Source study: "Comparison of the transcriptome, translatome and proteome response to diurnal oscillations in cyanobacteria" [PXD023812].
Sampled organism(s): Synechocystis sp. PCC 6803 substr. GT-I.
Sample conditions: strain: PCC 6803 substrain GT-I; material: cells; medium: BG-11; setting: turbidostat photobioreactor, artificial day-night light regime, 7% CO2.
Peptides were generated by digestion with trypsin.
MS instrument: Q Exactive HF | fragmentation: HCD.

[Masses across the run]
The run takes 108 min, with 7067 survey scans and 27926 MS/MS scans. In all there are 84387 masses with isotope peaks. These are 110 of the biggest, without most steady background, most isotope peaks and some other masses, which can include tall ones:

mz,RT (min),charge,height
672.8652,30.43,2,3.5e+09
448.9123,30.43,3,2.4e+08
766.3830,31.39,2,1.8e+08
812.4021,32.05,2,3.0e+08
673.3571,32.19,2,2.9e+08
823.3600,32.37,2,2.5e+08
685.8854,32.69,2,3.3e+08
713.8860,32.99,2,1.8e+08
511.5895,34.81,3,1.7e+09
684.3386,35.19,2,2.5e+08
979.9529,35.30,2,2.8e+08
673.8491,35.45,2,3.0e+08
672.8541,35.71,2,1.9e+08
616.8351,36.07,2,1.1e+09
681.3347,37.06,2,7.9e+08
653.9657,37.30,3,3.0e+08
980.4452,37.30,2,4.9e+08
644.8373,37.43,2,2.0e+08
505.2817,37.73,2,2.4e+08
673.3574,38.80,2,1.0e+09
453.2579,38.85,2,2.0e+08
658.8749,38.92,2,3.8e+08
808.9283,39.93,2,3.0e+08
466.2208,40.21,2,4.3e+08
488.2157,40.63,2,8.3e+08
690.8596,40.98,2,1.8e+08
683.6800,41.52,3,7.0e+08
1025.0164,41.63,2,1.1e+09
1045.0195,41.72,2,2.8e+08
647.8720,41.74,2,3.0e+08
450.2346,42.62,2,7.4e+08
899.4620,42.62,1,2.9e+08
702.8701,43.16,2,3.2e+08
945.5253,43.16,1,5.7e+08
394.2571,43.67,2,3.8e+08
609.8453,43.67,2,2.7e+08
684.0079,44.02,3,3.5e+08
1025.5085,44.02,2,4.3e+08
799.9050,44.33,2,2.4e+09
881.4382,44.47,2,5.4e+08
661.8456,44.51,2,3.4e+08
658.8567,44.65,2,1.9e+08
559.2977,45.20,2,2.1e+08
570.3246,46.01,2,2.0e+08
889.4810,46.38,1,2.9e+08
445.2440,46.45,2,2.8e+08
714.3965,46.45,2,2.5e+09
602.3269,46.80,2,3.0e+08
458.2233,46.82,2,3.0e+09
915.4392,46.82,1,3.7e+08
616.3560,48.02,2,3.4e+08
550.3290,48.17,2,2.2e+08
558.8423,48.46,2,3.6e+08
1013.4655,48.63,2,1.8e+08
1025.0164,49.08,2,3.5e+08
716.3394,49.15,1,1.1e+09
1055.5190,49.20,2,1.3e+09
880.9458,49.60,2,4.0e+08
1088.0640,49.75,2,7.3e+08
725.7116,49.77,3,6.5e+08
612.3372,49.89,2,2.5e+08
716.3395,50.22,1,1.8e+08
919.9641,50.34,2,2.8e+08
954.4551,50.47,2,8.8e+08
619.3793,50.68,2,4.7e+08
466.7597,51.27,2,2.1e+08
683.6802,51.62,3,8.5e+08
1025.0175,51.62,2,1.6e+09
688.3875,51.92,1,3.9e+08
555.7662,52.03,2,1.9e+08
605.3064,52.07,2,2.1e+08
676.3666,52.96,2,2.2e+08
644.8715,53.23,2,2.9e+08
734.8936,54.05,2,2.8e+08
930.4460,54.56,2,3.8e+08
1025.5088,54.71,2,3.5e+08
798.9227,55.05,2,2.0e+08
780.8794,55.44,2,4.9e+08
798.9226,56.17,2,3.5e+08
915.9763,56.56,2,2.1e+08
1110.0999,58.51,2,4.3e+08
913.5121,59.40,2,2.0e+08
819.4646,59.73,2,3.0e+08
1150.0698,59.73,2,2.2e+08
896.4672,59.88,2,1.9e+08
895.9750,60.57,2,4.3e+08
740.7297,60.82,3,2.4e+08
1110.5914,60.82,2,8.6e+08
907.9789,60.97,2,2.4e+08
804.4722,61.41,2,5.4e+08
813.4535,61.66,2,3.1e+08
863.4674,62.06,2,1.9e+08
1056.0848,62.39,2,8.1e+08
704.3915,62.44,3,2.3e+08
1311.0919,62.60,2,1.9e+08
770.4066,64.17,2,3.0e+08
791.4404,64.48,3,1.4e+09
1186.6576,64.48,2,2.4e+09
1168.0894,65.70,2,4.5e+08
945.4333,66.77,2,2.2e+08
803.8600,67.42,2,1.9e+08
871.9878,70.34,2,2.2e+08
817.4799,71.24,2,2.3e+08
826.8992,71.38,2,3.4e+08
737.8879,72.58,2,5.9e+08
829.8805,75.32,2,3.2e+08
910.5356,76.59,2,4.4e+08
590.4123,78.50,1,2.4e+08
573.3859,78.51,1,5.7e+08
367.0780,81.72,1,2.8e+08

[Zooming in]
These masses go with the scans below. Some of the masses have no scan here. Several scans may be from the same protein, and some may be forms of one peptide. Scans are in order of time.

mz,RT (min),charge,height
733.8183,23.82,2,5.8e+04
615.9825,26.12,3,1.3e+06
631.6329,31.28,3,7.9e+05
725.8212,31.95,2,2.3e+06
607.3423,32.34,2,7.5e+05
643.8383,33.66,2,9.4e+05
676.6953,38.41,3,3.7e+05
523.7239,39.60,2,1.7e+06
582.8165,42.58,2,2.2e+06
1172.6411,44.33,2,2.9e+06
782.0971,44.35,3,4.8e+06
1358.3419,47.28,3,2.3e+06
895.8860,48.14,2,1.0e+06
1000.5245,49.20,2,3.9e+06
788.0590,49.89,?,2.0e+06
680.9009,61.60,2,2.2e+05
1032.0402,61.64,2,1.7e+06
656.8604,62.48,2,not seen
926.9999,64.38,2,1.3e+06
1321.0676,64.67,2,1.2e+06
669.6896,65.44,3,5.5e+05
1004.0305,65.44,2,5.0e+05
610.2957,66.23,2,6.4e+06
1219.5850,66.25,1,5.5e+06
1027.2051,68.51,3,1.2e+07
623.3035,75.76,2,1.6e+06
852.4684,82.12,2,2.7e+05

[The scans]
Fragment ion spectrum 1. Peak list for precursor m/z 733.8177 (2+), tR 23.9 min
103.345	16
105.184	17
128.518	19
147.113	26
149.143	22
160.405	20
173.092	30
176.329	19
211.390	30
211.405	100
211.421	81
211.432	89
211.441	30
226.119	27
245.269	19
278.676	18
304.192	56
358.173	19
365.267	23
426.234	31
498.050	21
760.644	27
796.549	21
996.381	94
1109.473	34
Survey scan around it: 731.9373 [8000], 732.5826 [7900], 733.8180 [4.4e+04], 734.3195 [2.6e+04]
Potential peptides:
#1 ATANLEEM(ox)EDAEK	highly likely
Fragment assignments:
y1: 147.113
y8: 996.381
y9: 1109.473
b2: 173.092
b4: 358.173
b3-H2O: 226.119

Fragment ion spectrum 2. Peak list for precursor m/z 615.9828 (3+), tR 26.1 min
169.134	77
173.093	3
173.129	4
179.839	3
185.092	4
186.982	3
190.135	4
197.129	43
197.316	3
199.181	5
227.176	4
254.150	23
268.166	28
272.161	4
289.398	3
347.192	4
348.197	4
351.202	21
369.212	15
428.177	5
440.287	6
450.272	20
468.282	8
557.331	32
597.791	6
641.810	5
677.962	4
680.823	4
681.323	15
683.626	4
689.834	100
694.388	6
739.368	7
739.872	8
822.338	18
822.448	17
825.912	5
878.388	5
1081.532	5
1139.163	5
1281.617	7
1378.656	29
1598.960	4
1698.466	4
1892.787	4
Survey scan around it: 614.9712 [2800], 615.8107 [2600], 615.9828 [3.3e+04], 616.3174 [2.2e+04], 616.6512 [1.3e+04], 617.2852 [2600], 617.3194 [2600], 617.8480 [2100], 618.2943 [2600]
Potential peptides:
#1 PVATVPSNEEGAHPLAEK	almost certain
Fragment assignments:
y3: 347.192
y5: 557.331
y6: 694.388
y8: 822.448
y11 2+: 597.791
y12: 1281.617
y13: 1378.656
y13 2+: 689.834
y14 2+: 739.368
b2: 197.129
b3: 268.166
b4: 369.212
b5: 468.282
y13-H2O 2+: 680.823
y13-NH3 2+: 681.323
b4-H2O: 351.202
b5-H2O: 450.272
a2: 169.134
a5: 440.287
int AT: 173.093
int PS: 185.092
int VAT-H2O: 254.150
int VAT: 272.161
int PSNE: 428.177
y14 2+ iso1: 739.872

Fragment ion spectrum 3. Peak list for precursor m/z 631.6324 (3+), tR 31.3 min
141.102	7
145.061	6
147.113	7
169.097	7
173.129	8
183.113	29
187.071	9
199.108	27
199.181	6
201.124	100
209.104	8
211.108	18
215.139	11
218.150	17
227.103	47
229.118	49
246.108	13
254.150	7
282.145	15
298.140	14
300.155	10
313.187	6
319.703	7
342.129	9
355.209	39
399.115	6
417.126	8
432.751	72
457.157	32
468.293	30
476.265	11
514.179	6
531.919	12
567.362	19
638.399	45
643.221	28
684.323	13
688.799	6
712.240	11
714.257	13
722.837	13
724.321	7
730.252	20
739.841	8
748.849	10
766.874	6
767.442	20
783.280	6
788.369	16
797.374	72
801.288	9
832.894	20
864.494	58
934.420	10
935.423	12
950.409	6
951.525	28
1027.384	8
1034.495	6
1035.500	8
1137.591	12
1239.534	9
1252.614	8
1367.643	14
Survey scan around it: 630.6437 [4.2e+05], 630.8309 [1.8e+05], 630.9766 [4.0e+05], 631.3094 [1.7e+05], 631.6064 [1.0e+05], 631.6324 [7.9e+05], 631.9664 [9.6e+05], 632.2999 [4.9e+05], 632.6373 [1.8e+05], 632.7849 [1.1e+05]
Potential peptides:
#1 EVAPEN(deam)DGESPEAVIHAK	almost certain
Fragment assignments:
y1: 147.113
y2: 218.150
y3: 355.209
y4: 468.293
y5: 567.362
y6: 638.399
y6 2+: 319.703
y7: 767.442
y8: 864.494
y8 2+: 432.751
y9: 951.525
y9 2+: 476.265
y11: 1137.591
y12: 1252.614
y13: 1367.643
y13 2+: 684.323
y14 2+: 748.849
y15 2+: 797.374
y15 3+: 531.919
y16 2+: 832.894
b2: 229.118
b3: 300.155
y14-H2O 2+: 739.841
y15-H2O 2+: 788.369
b2-H2O: 211.108
b3-H2O: 282.145
a2: 201.124
int AP-CO: 141.102
int AP: 169.097
int GE: 187.071
int PE-CO: 199.108
int HA: 209.104
int PE: 227.103
int APE: 298.140
int PEN(deam): 342.129
int EN(deam)DG: 417.126
int PEN(deam)D: 457.157
int PEN(deam)DG: 514.179
int PEN(deam)DGE: 643.221

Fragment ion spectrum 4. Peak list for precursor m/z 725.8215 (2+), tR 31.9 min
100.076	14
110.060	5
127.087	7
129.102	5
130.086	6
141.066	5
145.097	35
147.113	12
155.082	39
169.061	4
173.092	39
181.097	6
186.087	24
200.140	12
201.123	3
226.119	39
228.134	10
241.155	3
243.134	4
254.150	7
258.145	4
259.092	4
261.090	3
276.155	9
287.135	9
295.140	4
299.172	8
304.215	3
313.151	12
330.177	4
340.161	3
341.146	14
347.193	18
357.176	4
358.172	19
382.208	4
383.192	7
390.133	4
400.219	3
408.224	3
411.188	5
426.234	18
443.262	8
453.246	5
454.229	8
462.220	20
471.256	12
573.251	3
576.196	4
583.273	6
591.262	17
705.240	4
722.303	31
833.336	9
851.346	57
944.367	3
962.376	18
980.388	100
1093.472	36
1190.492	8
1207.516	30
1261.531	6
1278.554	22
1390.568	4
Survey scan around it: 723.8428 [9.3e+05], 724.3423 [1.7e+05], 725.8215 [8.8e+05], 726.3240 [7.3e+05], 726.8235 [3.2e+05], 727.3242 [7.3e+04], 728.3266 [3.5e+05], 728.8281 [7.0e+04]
Compared with scan 1, the neutral mass is about 15.99 Da lighter. The peaks in common include that scan's b2, b4 and y1. Shifted by that mass: that scan's y8 to 980.388, y9 to 1093.472.
Potential peptides:
#1 ATANLEEMEDAEK	almost certain
Fragment assignments:
y1: 147.113
y2: 276.155
y3: 347.193
y4: 462.220
y5: 591.262
y6: 722.303
y7: 851.346
y8: 980.388
y9: 1093.472
y10: 1207.516
y11: 1278.554
b2: 173.092
b4: 358.172
b5: 471.256
y1-H2O: 129.102
y1-NH3: 130.086
y2-H2O: 258.145
y5-H2O: 573.251
y7-H2O: 833.336
y8-H2O: 962.376
y10-NH3: 1190.492
y11-NH3: 1261.531
b2-H2O: 155.082
b3-H2O: 226.119
b4-H2O: 340.161
b4-NH3: 341.146
b5-H2O: 453.246
b5-NH3: 454.229
b6-NH3: 583.273
a2: 145.097
a4: 330.177
a5: 443.262
int AN: 186.087
int NL-CO: 200.140
int NL: 228.134
int LE: 243.134
int EE: 259.092
int EM: 261.090
int TAN: 287.135
int ANL: 299.172
int NLE: 357.176
int EEM: 390.133
int TANL: 400.219

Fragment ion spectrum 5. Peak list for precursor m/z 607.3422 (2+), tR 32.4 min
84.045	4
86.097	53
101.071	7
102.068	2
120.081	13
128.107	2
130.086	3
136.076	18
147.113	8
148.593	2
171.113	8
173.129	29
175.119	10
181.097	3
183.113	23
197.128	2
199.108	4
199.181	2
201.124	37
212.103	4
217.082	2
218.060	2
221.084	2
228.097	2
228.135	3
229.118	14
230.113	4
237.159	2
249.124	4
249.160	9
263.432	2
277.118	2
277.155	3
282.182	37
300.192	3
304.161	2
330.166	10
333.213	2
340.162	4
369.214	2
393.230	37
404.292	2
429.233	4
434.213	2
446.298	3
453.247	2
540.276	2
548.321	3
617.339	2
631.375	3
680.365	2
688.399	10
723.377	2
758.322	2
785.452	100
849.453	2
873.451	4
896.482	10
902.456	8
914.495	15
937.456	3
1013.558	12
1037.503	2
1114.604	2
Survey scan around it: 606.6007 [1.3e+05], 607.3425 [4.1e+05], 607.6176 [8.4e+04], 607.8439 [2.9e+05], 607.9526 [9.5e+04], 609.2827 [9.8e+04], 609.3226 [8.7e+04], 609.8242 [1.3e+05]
Potential peptides:
#1 VTVEPGGQISVK	almost certain
Fragment assignments:
y1: 147.113
y3: 333.213
y4: 446.298
y6: 631.375
y7: 688.399
y8: 785.452
y8 2+: 393.230
y9: 914.495
y10: 1013.558
y11: 1114.604
b2: 201.124
b3: 300.192
b4: 429.233
y1-NH3: 130.086
y9-H2O: 896.482
b2-H2O: 183.113
b3-H2O: 282.182
a2: 173.129
int PGG: 212.103
int VE: 229.118
int TVE: 330.166
int PGGQ: 340.162
int PGGQI: 453.247
int PGGQIS: 540.276
immonium E-H2O: 84.045
immonium L/I: 86.097
immonium Q: 101.071

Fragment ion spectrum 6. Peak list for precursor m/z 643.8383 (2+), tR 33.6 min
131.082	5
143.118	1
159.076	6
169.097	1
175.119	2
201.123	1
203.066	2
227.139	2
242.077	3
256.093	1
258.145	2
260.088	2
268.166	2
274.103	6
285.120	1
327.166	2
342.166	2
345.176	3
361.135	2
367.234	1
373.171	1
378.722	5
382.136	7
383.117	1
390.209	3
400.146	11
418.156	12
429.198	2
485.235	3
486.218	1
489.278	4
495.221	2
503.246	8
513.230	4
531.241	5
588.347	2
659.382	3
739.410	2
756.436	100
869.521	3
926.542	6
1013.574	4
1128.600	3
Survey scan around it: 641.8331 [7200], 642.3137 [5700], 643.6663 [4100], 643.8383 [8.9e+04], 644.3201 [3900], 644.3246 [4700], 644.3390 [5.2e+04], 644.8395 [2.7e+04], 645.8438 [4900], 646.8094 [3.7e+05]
Potential peptides:
#1 SADSGIPAVVSQR	almost certain
Fragment assignments:
y1: 175.119
y3: 390.209
y4: 489.278
y5: 588.347
y6: 659.382
y7: 756.436
y7 2+: 378.722
y8: 869.521
y9: 926.542
y10: 1013.574
y11: 1128.600
b2: 159.076
b3: 274.103
b4: 361.135
b5: 418.156
b6: 531.241
y7-NH3: 739.410
b3-H2O: 256.093
b5-H2O: 400.146
b6-H2O: 513.230
a2: 131.082
a6: 503.246
int PA: 169.097
int DS: 203.066
int DSG-H2O: 242.077
int SGI: 258.145
int DSG: 260.088
int GIP: 268.166
int PAVV: 367.234
int DSGI: 373.171

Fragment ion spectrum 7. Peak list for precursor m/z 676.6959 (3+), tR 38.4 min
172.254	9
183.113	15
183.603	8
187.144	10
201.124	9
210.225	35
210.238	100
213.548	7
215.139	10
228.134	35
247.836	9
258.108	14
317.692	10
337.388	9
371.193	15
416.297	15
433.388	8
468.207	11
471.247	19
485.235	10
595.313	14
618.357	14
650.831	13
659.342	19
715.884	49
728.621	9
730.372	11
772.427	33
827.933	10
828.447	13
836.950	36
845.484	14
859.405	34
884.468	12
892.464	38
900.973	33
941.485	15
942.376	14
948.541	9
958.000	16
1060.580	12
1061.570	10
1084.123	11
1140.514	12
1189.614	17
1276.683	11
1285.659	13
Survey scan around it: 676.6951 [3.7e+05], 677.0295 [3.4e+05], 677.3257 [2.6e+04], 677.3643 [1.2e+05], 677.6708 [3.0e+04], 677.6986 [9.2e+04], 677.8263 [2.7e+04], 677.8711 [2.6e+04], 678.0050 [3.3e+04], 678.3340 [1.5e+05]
Potential peptides:
#1 LNQELLQENTNLSDRLK	almost certain
Fragment assignments:
y3: 416.297
y5: 618.357
y7: 845.484
y9: 1060.580
y10: 1189.614
y10 2+: 595.313
y11 2+: 659.342
y12 2+: 715.884
y13 2+: 772.427
y14 2+: 836.950
y15 2+: 900.973
y16 2+: 958.000
b2: 228.134
b4: 485.235
b16 2+: 941.485
y11-NH3 2+: 650.831
y14-H2O 2+: 827.933
y15-NH3 2+: 892.464
b4-NH3: 468.207
int LS-H2O: 183.113
int LS: 201.124
int QE: 258.108
int QEL: 371.193

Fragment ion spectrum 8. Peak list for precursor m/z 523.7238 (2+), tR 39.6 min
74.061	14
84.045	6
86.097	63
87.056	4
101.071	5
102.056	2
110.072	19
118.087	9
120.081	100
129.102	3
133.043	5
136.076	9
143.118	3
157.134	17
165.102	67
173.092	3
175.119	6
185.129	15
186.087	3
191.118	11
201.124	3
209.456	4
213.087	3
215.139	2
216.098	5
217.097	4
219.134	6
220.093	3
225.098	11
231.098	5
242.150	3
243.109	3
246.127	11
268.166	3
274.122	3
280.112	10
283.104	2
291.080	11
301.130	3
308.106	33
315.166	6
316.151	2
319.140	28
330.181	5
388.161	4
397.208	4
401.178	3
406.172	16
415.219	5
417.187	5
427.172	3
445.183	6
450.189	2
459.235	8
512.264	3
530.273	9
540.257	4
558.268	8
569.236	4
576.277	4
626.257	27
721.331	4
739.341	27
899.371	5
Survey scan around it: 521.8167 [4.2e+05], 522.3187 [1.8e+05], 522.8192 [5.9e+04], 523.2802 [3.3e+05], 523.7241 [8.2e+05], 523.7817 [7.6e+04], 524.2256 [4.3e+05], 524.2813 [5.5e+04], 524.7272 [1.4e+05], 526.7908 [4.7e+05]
Potential peptides:
#1 FC(cam)LGYSHY	almost certain
Fragment assignments:
y2: 319.140
y3: 406.172
y4: 569.236
y5: 626.257
y6: 739.341
y7: 899.371
y7 2+: 450.189
b2: 308.106
y2-H2O: 301.130
y3-H2O: 388.161
y6-H2O: 721.331
a2: 280.112
int SH: 225.098
int C(cam)L-CO: 246.127
int C(cam)L: 274.122
int GYSH: 445.183
immonium L/I: 86.097
immonium H: 110.072
immonium F: 120.081
immonium C(cam): 133.043
immonium Y: 136.076

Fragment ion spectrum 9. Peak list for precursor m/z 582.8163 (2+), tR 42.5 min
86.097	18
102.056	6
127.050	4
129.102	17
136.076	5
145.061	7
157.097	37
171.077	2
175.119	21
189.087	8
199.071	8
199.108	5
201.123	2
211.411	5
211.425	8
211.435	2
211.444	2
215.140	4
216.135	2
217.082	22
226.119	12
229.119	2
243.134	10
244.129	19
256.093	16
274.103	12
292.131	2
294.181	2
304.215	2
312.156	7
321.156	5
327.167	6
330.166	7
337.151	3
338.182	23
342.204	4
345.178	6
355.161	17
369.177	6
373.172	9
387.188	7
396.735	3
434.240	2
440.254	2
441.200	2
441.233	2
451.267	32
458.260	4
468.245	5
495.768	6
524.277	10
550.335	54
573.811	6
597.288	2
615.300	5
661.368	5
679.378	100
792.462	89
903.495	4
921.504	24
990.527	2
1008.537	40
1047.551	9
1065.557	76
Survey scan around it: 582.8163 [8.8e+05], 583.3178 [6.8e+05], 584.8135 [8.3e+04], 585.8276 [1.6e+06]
Potential peptides:
#1 VGSELEVLYR	almost certain
Fragment assignments:
y1: 175.119
y2: 338.182
y3: 451.267
y4: 550.335
y5: 679.378
y6: 792.462
y6 2+: 396.735
y7: 921.504
y8: 1008.537
y9: 1065.557
b2: 157.097
b3: 244.129
b4: 373.172
b6: 615.300
y2-NH3: 321.156
y3-NH3: 434.240
y5-H2O: 661.368
y7-H2O: 903.495
y8-H2O 2+: 495.768
y9-H2O: 1047.551
y9-H2O 2+: 524.277
b3-H2O: 226.119
b4-H2O: 355.161
b5-H2O: 468.245
b6-H2O: 597.288
a2: 129.102
a3: 216.135
a4: 345.178
precursor-H2O 2+: 573.811
int GS-H2O: 127.050
int GS: 145.061
int SE-CO: 189.087
int SE-H2O: 199.071
int EV-CO: 201.123
int EL-CO: 215.140
int SE: 217.082
int EV: 229.119
int EL: 243.134
int GSE-H2O: 256.093
int GSE: 274.103
int SEL-H2O: 312.156
int SEL: 330.166
int LEV: 342.204
int GSEL: 387.188
immonium L/I: 86.097
immonium E: 102.056
immonium Y: 136.076

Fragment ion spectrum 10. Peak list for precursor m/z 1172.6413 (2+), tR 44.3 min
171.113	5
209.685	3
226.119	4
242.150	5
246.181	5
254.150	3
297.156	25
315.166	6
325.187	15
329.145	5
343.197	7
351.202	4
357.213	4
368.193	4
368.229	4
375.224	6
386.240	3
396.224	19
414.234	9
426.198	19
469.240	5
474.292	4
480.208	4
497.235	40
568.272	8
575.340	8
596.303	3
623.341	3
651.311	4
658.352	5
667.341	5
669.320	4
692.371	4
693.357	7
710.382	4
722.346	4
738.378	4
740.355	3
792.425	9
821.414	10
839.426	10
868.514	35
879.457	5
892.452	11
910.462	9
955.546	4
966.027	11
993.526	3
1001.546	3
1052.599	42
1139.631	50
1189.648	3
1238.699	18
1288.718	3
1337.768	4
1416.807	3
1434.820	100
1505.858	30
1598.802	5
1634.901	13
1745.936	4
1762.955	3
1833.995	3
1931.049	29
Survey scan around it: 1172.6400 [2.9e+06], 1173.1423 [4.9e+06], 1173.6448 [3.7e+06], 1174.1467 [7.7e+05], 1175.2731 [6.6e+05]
Potential peptides:
#1 AVATAPAQEAPVVSPSPPVTVEVK	almost certain
Fragment assignments:
y2: 246.181
y3: 375.224
y4: 474.292
y5: 575.340
y8: 868.514
y9: 955.546
y10: 1052.599
y11: 1139.631
y12: 1238.699
y13: 1337.768
y14: 1434.820
y15: 1505.858
y16: 1634.901
y17: 1762.955
y18: 1833.995
y19: 1931.049
y19 2+: 966.027
y20 2+: 1001.546
b2: 171.113
b3: 242.150
b4: 343.197
b5: 414.234
b8: 710.382
b9: 839.426
b10: 910.462
y3-H2O: 357.213
y14-H2O: 1416.807
y17-NH3: 1745.936
b4-H2O: 325.187
b5-H2O: 396.224
b8-H2O: 692.371
b8-NH3: 693.357
b9-H2O: 821.414
b10-H2O: 892.452
a5: 386.240
int PAQ: 297.156
int AQE: 329.145
int APAQ: 368.193
int PAQE: 426.198
int PAQEA: 497.235
int PPVTVE: 623.341

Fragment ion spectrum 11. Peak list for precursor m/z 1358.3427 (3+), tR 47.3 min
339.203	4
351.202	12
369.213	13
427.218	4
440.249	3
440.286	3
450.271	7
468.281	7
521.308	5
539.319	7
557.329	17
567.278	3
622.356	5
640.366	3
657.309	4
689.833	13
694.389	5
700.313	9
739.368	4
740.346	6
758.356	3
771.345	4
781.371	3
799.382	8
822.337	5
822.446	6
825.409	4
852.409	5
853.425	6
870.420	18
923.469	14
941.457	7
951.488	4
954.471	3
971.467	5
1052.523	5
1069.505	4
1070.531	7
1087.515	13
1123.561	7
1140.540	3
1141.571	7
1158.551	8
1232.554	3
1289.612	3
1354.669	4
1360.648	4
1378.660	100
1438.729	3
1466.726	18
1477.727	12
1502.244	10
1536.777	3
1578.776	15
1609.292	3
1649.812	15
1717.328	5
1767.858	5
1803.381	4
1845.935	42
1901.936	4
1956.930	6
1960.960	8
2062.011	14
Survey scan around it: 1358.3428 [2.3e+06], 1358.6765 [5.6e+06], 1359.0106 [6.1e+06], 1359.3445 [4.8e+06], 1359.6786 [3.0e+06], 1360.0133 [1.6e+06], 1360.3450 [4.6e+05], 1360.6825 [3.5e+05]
Against scan 2, this peptide measures about 2227.08 Da heavier. The peaks in common include that scan's y5, y6, y8, y13, y13 2+ and y14 2+.
Potential peptides:
#1 TVAPVATSEDVAPTVETETITDPVATVPSNEEGAHPLAEK	almost certain
Fragment assignments:
y5: 557.329
y6: 694.389
y8: 822.446
y9: 951.488
y13: 1378.660
y13 2+: 689.833
y14: 1477.727
y14 2+: 739.368
y15: 1578.776
y16: 1649.812
y16 2+: 825.409
y18: 1845.935
y18 2+: 923.469
y19: 1960.960
y20: 2062.011
y28 2+: 1466.726
y29 2+: 1502.244
y31 2+: 1609.292
y33 2+: 1717.328
y34 2+: 1767.858
y35 2+: 1803.381
b4: 369.213
b5: 468.281
b6: 539.319
b7: 640.366
b10: 971.467
b11: 1070.531
b12: 1141.571
b15: 1438.729
y13-H2O: 1360.648
y15-NH3 2+: 781.371
b4-H2O: 351.202
b5-H2O: 450.271
b6-H2O: 521.308
b7-H2O: 622.356
b11-H2O: 1052.523
b12-H2O: 1123.561
a5: 440.286
int APVA: 339.203
int PTVE: 427.218
int PTVETE: 657.309

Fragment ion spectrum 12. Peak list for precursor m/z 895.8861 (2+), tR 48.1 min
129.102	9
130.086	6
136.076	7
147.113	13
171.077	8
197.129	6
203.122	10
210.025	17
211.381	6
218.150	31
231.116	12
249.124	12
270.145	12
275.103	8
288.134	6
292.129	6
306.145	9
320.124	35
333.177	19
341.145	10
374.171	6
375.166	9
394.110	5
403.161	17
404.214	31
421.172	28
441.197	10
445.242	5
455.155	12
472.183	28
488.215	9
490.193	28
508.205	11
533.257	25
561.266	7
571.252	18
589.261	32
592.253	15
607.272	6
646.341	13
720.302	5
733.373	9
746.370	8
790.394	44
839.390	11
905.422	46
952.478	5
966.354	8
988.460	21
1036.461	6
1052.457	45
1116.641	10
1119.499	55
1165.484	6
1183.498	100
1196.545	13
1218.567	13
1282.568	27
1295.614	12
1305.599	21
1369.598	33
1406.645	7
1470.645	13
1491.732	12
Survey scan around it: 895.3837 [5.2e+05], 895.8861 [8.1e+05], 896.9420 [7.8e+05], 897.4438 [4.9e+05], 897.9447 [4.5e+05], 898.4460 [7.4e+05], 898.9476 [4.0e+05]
Potential peptides: no reliable match

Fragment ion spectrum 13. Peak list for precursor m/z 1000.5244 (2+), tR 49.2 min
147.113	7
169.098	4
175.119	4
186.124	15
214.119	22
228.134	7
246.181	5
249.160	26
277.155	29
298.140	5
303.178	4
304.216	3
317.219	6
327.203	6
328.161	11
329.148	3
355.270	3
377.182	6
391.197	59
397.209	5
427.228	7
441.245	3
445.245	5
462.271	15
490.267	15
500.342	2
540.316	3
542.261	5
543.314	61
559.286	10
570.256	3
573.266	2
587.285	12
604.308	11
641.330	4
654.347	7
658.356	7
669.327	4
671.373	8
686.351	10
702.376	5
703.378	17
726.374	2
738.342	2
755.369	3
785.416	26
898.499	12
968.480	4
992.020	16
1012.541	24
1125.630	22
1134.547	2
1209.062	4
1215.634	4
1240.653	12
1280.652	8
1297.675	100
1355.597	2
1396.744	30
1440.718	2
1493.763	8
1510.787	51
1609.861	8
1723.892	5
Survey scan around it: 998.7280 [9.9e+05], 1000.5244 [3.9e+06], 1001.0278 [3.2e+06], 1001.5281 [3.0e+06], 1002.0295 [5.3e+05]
Potential peptides:
#1 YLNVNVGDLNINQPEAVK	almost certain
Fragment assignments:
y1: 147.113
y2: 246.181
y3: 317.219
y5: 543.314
y6: 671.373
y7: 785.416
y8: 898.499
y9: 1012.541
y10: 1125.630
y11: 1240.653
y12: 1297.675
y13: 1396.744
y14: 1510.787
y15: 1609.861
y16: 1723.892
b2: 277.155
b3: 391.197
b4: 490.267
b5: 604.308
b6: 703.378
b11: 1215.634
y6-NH3: 654.347
y12-NH3: 1280.652
y14-NH3: 1493.763
b5-NH3: 587.285
b6-NH3: 686.351
b13-NH3: 1440.718
a2: 249.160
a4: 462.271
precursor-NH3 2+: 992.020
int NV-CO: 186.124
int NV: 214.119
int LN: 228.134
int PEA: 298.140
int LNV: 327.203
int NVN: 328.161
int PEAV: 397.209
int NVNV: 427.228
int LNVN: 441.245

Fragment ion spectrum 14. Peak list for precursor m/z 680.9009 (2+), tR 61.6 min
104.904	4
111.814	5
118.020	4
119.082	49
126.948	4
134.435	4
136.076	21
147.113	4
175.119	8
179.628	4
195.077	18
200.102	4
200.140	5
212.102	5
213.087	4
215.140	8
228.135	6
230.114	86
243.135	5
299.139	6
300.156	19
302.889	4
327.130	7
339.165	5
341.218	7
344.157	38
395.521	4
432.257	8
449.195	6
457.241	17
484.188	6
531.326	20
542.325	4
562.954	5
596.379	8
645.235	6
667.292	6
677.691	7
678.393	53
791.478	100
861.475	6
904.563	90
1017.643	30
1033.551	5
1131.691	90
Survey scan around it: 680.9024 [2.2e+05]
Potential peptides:
#1 TQNLLLFVSGLR	almost certain
Fragment assignments:
y1: 175.119
y4: 432.257
y5: 531.326
y6: 678.393
y7: 791.478
y8: 904.563
y9: 1017.643
y10: 1131.691
b2: 230.114
b3: 344.157
b4: 457.241
b2-H2O: 212.102
b2-NH3: 213.087
b3-NH3: 327.130
int NL-CO: 200.140
int NL: 228.135
int NLL: 341.218

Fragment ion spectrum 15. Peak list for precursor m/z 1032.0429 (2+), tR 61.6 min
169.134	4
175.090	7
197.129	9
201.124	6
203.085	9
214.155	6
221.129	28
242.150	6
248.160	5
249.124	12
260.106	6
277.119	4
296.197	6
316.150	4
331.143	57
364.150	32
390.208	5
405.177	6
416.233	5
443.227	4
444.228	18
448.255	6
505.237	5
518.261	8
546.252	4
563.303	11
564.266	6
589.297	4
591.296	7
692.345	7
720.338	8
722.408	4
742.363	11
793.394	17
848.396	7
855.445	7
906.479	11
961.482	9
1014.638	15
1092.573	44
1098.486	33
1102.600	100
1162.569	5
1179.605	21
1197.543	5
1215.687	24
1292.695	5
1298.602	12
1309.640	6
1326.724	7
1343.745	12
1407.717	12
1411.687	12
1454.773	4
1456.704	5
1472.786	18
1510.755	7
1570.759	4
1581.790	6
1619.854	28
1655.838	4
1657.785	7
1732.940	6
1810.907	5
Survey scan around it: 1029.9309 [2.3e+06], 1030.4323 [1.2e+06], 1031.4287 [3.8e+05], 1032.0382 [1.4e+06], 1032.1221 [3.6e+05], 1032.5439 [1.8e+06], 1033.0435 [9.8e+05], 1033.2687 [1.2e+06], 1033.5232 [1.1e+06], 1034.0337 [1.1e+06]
Potential peptides:
#1 AMQIFEQLPVITESDITK	almost certain
Fragment assignments:
y2: 248.160
y5: 563.303
y6: 692.345
y7: 793.394
y8: 906.479
y10: 1102.600
y11: 1215.687
y12: 1343.745
y13: 1472.786
y14: 1619.854
y15: 1732.940
b2: 203.085
b3: 331.143
b4: 444.228
b5: 591.296
b6: 720.338
b7: 848.396
b8: 961.482
y12-NH3: 1326.724
y13-H2O: 1454.773
a2: 175.090
a4: 416.233
int PV-CO: 169.134
int PV: 197.129
int QI-CO: 214.155
int QI: 242.150
int FE-CO: 249.124
int MQ: 260.106
int FE: 277.119
int SDI: 316.150
int FEQ: 405.177
int QIFE: 518.261

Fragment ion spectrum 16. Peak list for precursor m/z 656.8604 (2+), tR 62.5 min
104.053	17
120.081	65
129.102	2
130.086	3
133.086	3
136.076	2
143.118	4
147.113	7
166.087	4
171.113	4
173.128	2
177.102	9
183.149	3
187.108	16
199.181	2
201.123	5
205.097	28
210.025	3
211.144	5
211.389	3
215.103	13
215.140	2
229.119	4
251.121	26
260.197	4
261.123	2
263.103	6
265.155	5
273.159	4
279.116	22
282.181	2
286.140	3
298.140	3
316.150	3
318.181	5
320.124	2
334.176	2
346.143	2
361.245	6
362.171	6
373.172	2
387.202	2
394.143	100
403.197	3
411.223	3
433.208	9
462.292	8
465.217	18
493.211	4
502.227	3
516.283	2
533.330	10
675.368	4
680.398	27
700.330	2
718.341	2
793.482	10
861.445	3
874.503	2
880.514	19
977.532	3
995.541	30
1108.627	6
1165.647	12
Potential peptides:
#1 FGLDSIFATTIK	almost certain
Fragment assignments:
y1: 147.113
y2: 260.197
y3: 361.245
y4: 462.292
y5: 533.330
y6: 680.398
y7: 793.482
y8: 880.514
y9: 995.541
y10: 1108.627
y11: 1165.647
b2: 205.097
b3: 318.181
b4: 433.208
y1-H2O: 129.102
y1-NH3: 130.086
y9-H2O: 977.532
b5-H2O: 502.227
a2: 177.102
int GL-CO: 143.118
int GL: 171.113
int SI-CO: 173.128
int SI: 201.123
int TI: 215.140
int LD: 229.119
int GLD: 286.140
int LDS-H2O: 298.140
int LDS: 316.150
int GLDS: 373.172
immonium F: 120.081

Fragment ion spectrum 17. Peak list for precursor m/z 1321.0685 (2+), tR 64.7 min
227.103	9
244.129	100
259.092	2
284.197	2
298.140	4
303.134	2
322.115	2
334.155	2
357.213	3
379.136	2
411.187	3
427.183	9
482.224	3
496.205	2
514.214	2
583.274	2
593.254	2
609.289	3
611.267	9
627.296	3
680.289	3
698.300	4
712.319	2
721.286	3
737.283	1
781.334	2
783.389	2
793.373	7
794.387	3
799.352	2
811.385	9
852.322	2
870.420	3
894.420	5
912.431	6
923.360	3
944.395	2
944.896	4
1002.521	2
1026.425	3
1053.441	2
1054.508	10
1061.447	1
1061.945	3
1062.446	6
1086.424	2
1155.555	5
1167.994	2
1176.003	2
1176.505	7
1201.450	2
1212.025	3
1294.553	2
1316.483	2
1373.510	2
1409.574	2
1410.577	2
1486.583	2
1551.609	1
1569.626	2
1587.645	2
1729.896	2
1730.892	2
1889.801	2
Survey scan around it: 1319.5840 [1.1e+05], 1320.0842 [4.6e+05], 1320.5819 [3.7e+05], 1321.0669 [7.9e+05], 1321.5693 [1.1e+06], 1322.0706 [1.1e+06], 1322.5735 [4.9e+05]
Potential peptides:
#1 WFEEEMAYDDGLTPSPEAESLPQ	almost certain
Fragment assignments:
y2: 244.129
y3: 357.213
y8: 870.420
y10: 1054.508
y11: 1155.555
b2: 334.155
b5: 721.286
b6: 852.322
b7: 923.360
b8: 1086.424
b9: 1201.450
b10: 1316.483
b11: 1373.510
b12: 1486.583
b13: 1587.645
y2-NH3: 227.103
y6-NH3: 627.296
b13-H2O: 1569.626
int EE: 259.092
int PEA: 298.140
int PSPE: 411.187
int PEAE: 427.183
int PSPEA: 482.224
int PEAES: 514.214
int PSPEAE: 611.267

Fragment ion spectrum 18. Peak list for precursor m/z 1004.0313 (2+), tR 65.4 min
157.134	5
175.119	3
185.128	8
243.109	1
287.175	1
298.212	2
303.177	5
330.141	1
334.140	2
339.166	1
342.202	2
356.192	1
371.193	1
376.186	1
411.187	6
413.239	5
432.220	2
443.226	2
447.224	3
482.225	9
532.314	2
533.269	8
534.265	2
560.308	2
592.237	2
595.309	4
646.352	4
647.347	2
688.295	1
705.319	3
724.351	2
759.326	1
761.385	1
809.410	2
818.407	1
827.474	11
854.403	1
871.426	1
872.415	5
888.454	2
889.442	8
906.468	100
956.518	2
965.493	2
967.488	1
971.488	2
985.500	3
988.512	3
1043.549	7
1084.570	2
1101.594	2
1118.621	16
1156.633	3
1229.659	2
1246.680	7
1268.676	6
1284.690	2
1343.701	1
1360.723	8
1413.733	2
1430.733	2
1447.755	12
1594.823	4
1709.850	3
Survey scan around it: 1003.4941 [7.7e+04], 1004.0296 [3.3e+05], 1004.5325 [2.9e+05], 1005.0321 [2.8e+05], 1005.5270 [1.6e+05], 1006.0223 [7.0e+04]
Potential peptides:
#1 ALLDFSNQLVPYLTEQR	almost certain
Fragment assignments:
y1: 175.119
y2: 303.177
y3: 432.220
y4: 533.269
y5: 646.352
y6: 809.410
y7: 906.468
y9: 1118.621
y10: 1246.680
y11: 1360.723
y12: 1447.755
y13: 1594.823
y14: 1709.850
b2: 185.128
b3: 298.212
b4: 413.239
b5: 560.308
b7: 761.385
b8: 889.442
b10: 1101.594
y7-H2O: 888.454
y8-NH3: 988.512
y10-NH3: 1229.659
y12-NH3: 1430.733
b8-H2O: 871.426
b8-NH3: 872.415
b9-NH3: 985.500
b10-NH3: 1084.570
b12-H2O: 1343.701
a2: 157.134
a5: 532.314
int NQ: 243.109
int SNQ: 330.141
int LLD: 342.202
int NQL: 356.192
int LDF: 376.186
int SNQL: 443.226

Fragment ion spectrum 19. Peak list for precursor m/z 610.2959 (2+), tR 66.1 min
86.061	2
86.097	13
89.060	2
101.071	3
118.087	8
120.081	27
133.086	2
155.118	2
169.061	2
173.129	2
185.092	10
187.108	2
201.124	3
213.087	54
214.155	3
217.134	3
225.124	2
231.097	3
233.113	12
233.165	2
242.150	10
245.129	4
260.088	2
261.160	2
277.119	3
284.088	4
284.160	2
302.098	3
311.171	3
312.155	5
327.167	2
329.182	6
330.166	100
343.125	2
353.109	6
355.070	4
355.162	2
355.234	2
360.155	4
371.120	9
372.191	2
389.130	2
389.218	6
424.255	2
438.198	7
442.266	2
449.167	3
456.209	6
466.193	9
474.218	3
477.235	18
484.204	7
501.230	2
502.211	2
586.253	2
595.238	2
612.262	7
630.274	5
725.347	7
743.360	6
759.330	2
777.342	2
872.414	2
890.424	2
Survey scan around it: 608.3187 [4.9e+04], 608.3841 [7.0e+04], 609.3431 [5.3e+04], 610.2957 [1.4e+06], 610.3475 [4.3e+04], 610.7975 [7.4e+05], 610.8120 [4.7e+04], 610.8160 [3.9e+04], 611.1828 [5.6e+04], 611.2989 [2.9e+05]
Potential peptides:
#1 EGDSIQLFPDV	almost certain
Fragment assignments:
y1: 118.087
y2: 233.113
y3: 330.166
y4: 477.235
b3: 302.098
b4: 389.130
b5: 502.211
b6: 630.274
b7: 743.360
b8: 890.424
y3-H2O: 312.155
b2-H2O: 169.061
b3-H2O: 284.088
b4-H2O: 371.120
b5-H2O: 484.204
b6-H2O: 612.262
b7-H2O: 725.347
b8-H2O: 872.414
a5: 474.218
int SI-CO: 173.129
int PD-CO: 185.092
int SI: 201.124
int PD: 213.087
int IQ-CO: 214.155
int FP-CO: 217.134
int LF-CO: 233.165
int IQ: 242.150
int FP: 245.129
int GDS: 260.088
int LF: 261.160
int SIQ-H2O: 311.171
int SIQ: 329.182
int IQL: 355.234
int FPD: 360.155
int QLF: 389.218
int SIQL: 442.266
immonium L/I: 86.097
immonium Q: 101.071
immonium F: 120.081

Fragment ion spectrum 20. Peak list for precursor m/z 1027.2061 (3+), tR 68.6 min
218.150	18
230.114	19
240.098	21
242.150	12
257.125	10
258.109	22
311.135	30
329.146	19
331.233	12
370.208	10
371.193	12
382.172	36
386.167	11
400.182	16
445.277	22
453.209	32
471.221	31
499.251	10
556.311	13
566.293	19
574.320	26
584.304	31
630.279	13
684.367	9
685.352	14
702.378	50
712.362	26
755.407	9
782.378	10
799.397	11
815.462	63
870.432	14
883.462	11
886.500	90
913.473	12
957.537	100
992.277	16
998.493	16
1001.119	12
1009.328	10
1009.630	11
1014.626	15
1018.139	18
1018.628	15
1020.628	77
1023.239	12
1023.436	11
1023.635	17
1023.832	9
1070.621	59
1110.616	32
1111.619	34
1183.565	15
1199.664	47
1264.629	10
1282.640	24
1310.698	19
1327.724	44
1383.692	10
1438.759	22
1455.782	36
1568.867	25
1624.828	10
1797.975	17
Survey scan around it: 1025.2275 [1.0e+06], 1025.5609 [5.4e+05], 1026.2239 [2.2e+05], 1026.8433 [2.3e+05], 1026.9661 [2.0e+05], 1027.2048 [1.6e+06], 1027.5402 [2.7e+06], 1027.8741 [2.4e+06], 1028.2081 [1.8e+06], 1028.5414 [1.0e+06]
Potential peptides:
#1 EQAAALQSAQGQVTQLQQELAALQENLAK	almost certain
Fragment assignments:
y2: 218.150
y3: 331.233
y4: 445.277
y5: 574.320
y6: 702.378
y7: 815.462
y8: 886.500
y9: 957.537
y10: 1070.621
y11: 1199.664
y12: 1327.724
y13: 1455.782
y14: 1568.867
y16: 1797.975
b2: 258.109
b3: 329.146
b4: 400.182
b5: 471.221
b6: 584.304
b7: 712.362
b8: 799.397
b9: 870.432
b10: 998.493
b12: 1183.565
b13: 1282.640
b14: 1383.692
b16: 1624.828
y5-H2O: 556.311
y6-H2O: 684.367
y6-NH3: 685.352
y12-NH3: 1310.698
y13-NH3: 1438.759
b2-H2O: 240.098
b3-H2O: 311.135
b4-H2O: 382.172
b5-H2O: 453.209
b6-H2O: 566.293
b13-H2O: 1264.629
a2: 230.114
int LQ: 242.150
int QQ: 257.125
int QLQ: 370.208
int QEL: 371.193
int QQE: 386.167
int LQQE: 499.251

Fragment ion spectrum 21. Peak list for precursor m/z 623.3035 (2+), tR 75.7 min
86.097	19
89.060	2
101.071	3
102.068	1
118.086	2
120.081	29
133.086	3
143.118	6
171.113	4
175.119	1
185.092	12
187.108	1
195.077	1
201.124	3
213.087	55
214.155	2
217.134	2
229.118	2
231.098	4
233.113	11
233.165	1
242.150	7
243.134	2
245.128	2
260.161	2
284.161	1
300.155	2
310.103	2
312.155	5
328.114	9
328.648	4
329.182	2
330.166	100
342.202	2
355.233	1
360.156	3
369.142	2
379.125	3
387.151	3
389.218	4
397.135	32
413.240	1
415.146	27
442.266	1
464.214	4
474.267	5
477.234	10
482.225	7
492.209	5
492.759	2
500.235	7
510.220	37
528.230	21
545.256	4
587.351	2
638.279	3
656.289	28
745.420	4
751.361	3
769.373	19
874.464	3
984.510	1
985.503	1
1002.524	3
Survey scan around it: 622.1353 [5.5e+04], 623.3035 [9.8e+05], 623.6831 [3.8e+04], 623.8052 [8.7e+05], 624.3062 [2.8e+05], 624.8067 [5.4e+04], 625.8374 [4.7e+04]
Compared with scan 19, this peptide measures about 26.02 Da heavier. Shared peaks include that scan's y1, y2, y3 and y4. Shifted by that mass: that scan's b3 to 328.114, b4 to 415.146, b5 to 528.230, b6 to 656.289, b7 to 769.373.
Potential peptides:
#1 (+26)-EGDSIQLFPDV	highly likely
Fragment assignments:
y1: 118.086
y2: 233.113
y3: 330.166
y4: 477.234
b2: 213.087
b3: 328.114
b4: 415.146
b5: 528.230
b6: 656.289
b7: 769.373
y3-H2O: 312.155
b2-H2O: 195.077
b3-H2O: 310.103
b4-H2O: 397.135
b5-H2O: 510.220
b6-H2O: 638.279
b7-H2O: 751.361
a2: 185.092
a4: 387.151
a5: 500.235
int SI: 201.124
int IQ-CO: 214.155
int FP-CO: 217.134
int IQ: 242.150
int FP: 245.128
int SIQ: 329.182
int IQL: 355.233
int FPD: 360.156
int QLF: 389.218
int SIQL: 442.266
immonium L/I: 86.097
immonium Q: 101.071
immonium F: 120.081

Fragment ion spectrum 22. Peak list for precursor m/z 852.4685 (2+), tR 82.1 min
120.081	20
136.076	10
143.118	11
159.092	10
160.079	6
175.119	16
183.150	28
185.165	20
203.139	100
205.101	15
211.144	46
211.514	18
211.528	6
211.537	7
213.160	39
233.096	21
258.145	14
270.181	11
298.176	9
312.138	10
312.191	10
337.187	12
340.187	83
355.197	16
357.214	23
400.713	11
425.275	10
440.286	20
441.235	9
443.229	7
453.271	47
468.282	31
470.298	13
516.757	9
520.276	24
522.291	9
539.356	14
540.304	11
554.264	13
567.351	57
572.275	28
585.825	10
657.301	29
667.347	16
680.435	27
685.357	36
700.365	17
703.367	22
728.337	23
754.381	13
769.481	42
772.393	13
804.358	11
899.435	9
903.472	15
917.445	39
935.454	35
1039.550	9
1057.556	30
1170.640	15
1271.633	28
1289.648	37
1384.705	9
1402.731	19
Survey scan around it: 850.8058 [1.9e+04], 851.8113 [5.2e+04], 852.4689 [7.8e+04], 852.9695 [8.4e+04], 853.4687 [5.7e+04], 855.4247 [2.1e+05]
Potential peptides:
#1 MTPLELSYPLSGLVLA	almost certain
Fragment assignments:
y2: 203.139
y8: 769.481
b2: 233.096
b4: 443.229
b5: 572.275
b6: 685.357
b7: 772.393
b8: 935.454
b12: 1289.648
b13: 1402.731
b3-H2O: 312.138
b5-H2O: 554.264
b6-H2O: 667.347
b7-H2O: 754.381
b8-H2O: 917.445
b12-H2O: 1271.633
a2: 205.101
int LSG: 258.145
int GLV: 270.181
int PLS: 298.176
int TPL: 312.191
int PLE: 340.187
int PLSG: 355.197
int SGLV: 357.214
int TPLE: 441.235
int PLEL: 453.271
int PLSGL: 468.282
int PLELS: 540.304
int PLSGLV: 567.351
int PLELSY: 703.367
immonium Y: 136.076

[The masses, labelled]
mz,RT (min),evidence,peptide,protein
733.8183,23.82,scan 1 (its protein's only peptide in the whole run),ATANLEEM(ox)EDAEK,sll0615 (rests on one peptide)
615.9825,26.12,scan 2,PVATVPSNEEGAHPLAEK,lig
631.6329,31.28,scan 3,EVAPEN(deam)DGESPEAVIHAK,lig
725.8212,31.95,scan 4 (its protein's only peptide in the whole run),ATANLEEMEDAEK,sll0615 (rests on one peptide)
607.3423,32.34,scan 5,VTVEPGGQISVK,Sll1696 protein (P73702)
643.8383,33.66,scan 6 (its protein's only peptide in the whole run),SADSGIPAVVSQR,Sll0933 protein (P72865) (rests on one peptide)
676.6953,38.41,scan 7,LNQELLQENTNLSDRLK,lig
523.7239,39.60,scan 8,FC(cam)LGYSHY,Sll0443 protein (P74685)
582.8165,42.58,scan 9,VGSELEVLYR,slr0677
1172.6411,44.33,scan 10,AVATAPAQEAPVVSPSPPVTVEVK,lig
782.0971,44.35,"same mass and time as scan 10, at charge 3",AVATAPAQEAPVVSPSPPVTVEVK,lig
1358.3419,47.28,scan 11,TVAPVATSEDVAPTVETETITDPVATVPSNEEGAHPLAEK,lig
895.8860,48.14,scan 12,unlabelled,-
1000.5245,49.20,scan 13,YLNVNVGDLNINQPEAVK,Slr0869 protein (P73765)
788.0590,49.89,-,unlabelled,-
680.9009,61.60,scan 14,TQNLLLFVSGLR,Sll0443 protein (P74685)
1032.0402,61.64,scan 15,AMQIFEQLPVITESDITK,Slr0869 protein (P73765)
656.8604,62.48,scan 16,FGLDSIFATTIK,Slr0869 protein (P73765)
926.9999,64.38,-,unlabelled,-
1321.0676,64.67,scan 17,WFEEEMAYDDGLTPSPEAESLPQ,slr0677
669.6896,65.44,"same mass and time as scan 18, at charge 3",ALLDFSNQLVPYLTEQR,Uncharacterized protein (Q6ZEA8)
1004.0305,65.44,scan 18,ALLDFSNQLVPYLTEQR,Uncharacterized protein (Q6ZEA8)
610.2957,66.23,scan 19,EGDSIQLFPDV,rplW
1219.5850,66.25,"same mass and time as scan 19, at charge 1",EGDSIQLFPDV,rplW
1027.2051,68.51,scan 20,EQAAALQSAQGQVTQLQQELAALQENLAK,lig
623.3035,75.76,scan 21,(+26)-EGDSIQLFPDV,rplW
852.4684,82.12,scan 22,MTPLELSYPLSGLVLA,lig

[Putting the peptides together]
- Scans 2, 3, 7, 10, 11, 20 and 22: 7 peptides of DNA ligase (lig, P73196). These scans cover residues 1-16, 57-74, 136-152, 319-347, 362-385 and 453-492 of its 562 residues.
- Scans 8 and 14: 2 peptides of Sll0443 protein (sll0443, P74685). These scans cover residues 439-450 and 462-469 of its 469 residues.
- Scans 9 and 17: 2 peptides of Putative biopolymer transport protein ExbB-like 2 (slr0677, P72941). These scans cover residues 193-202 and 205-227 of its 227 residues.
- Scans 13, 15 and 16: 3 peptides of Slr0869 protein (slr0869, P73765). These scans cover residues 118-135, 348-359 and 780-797 of its 812 residues.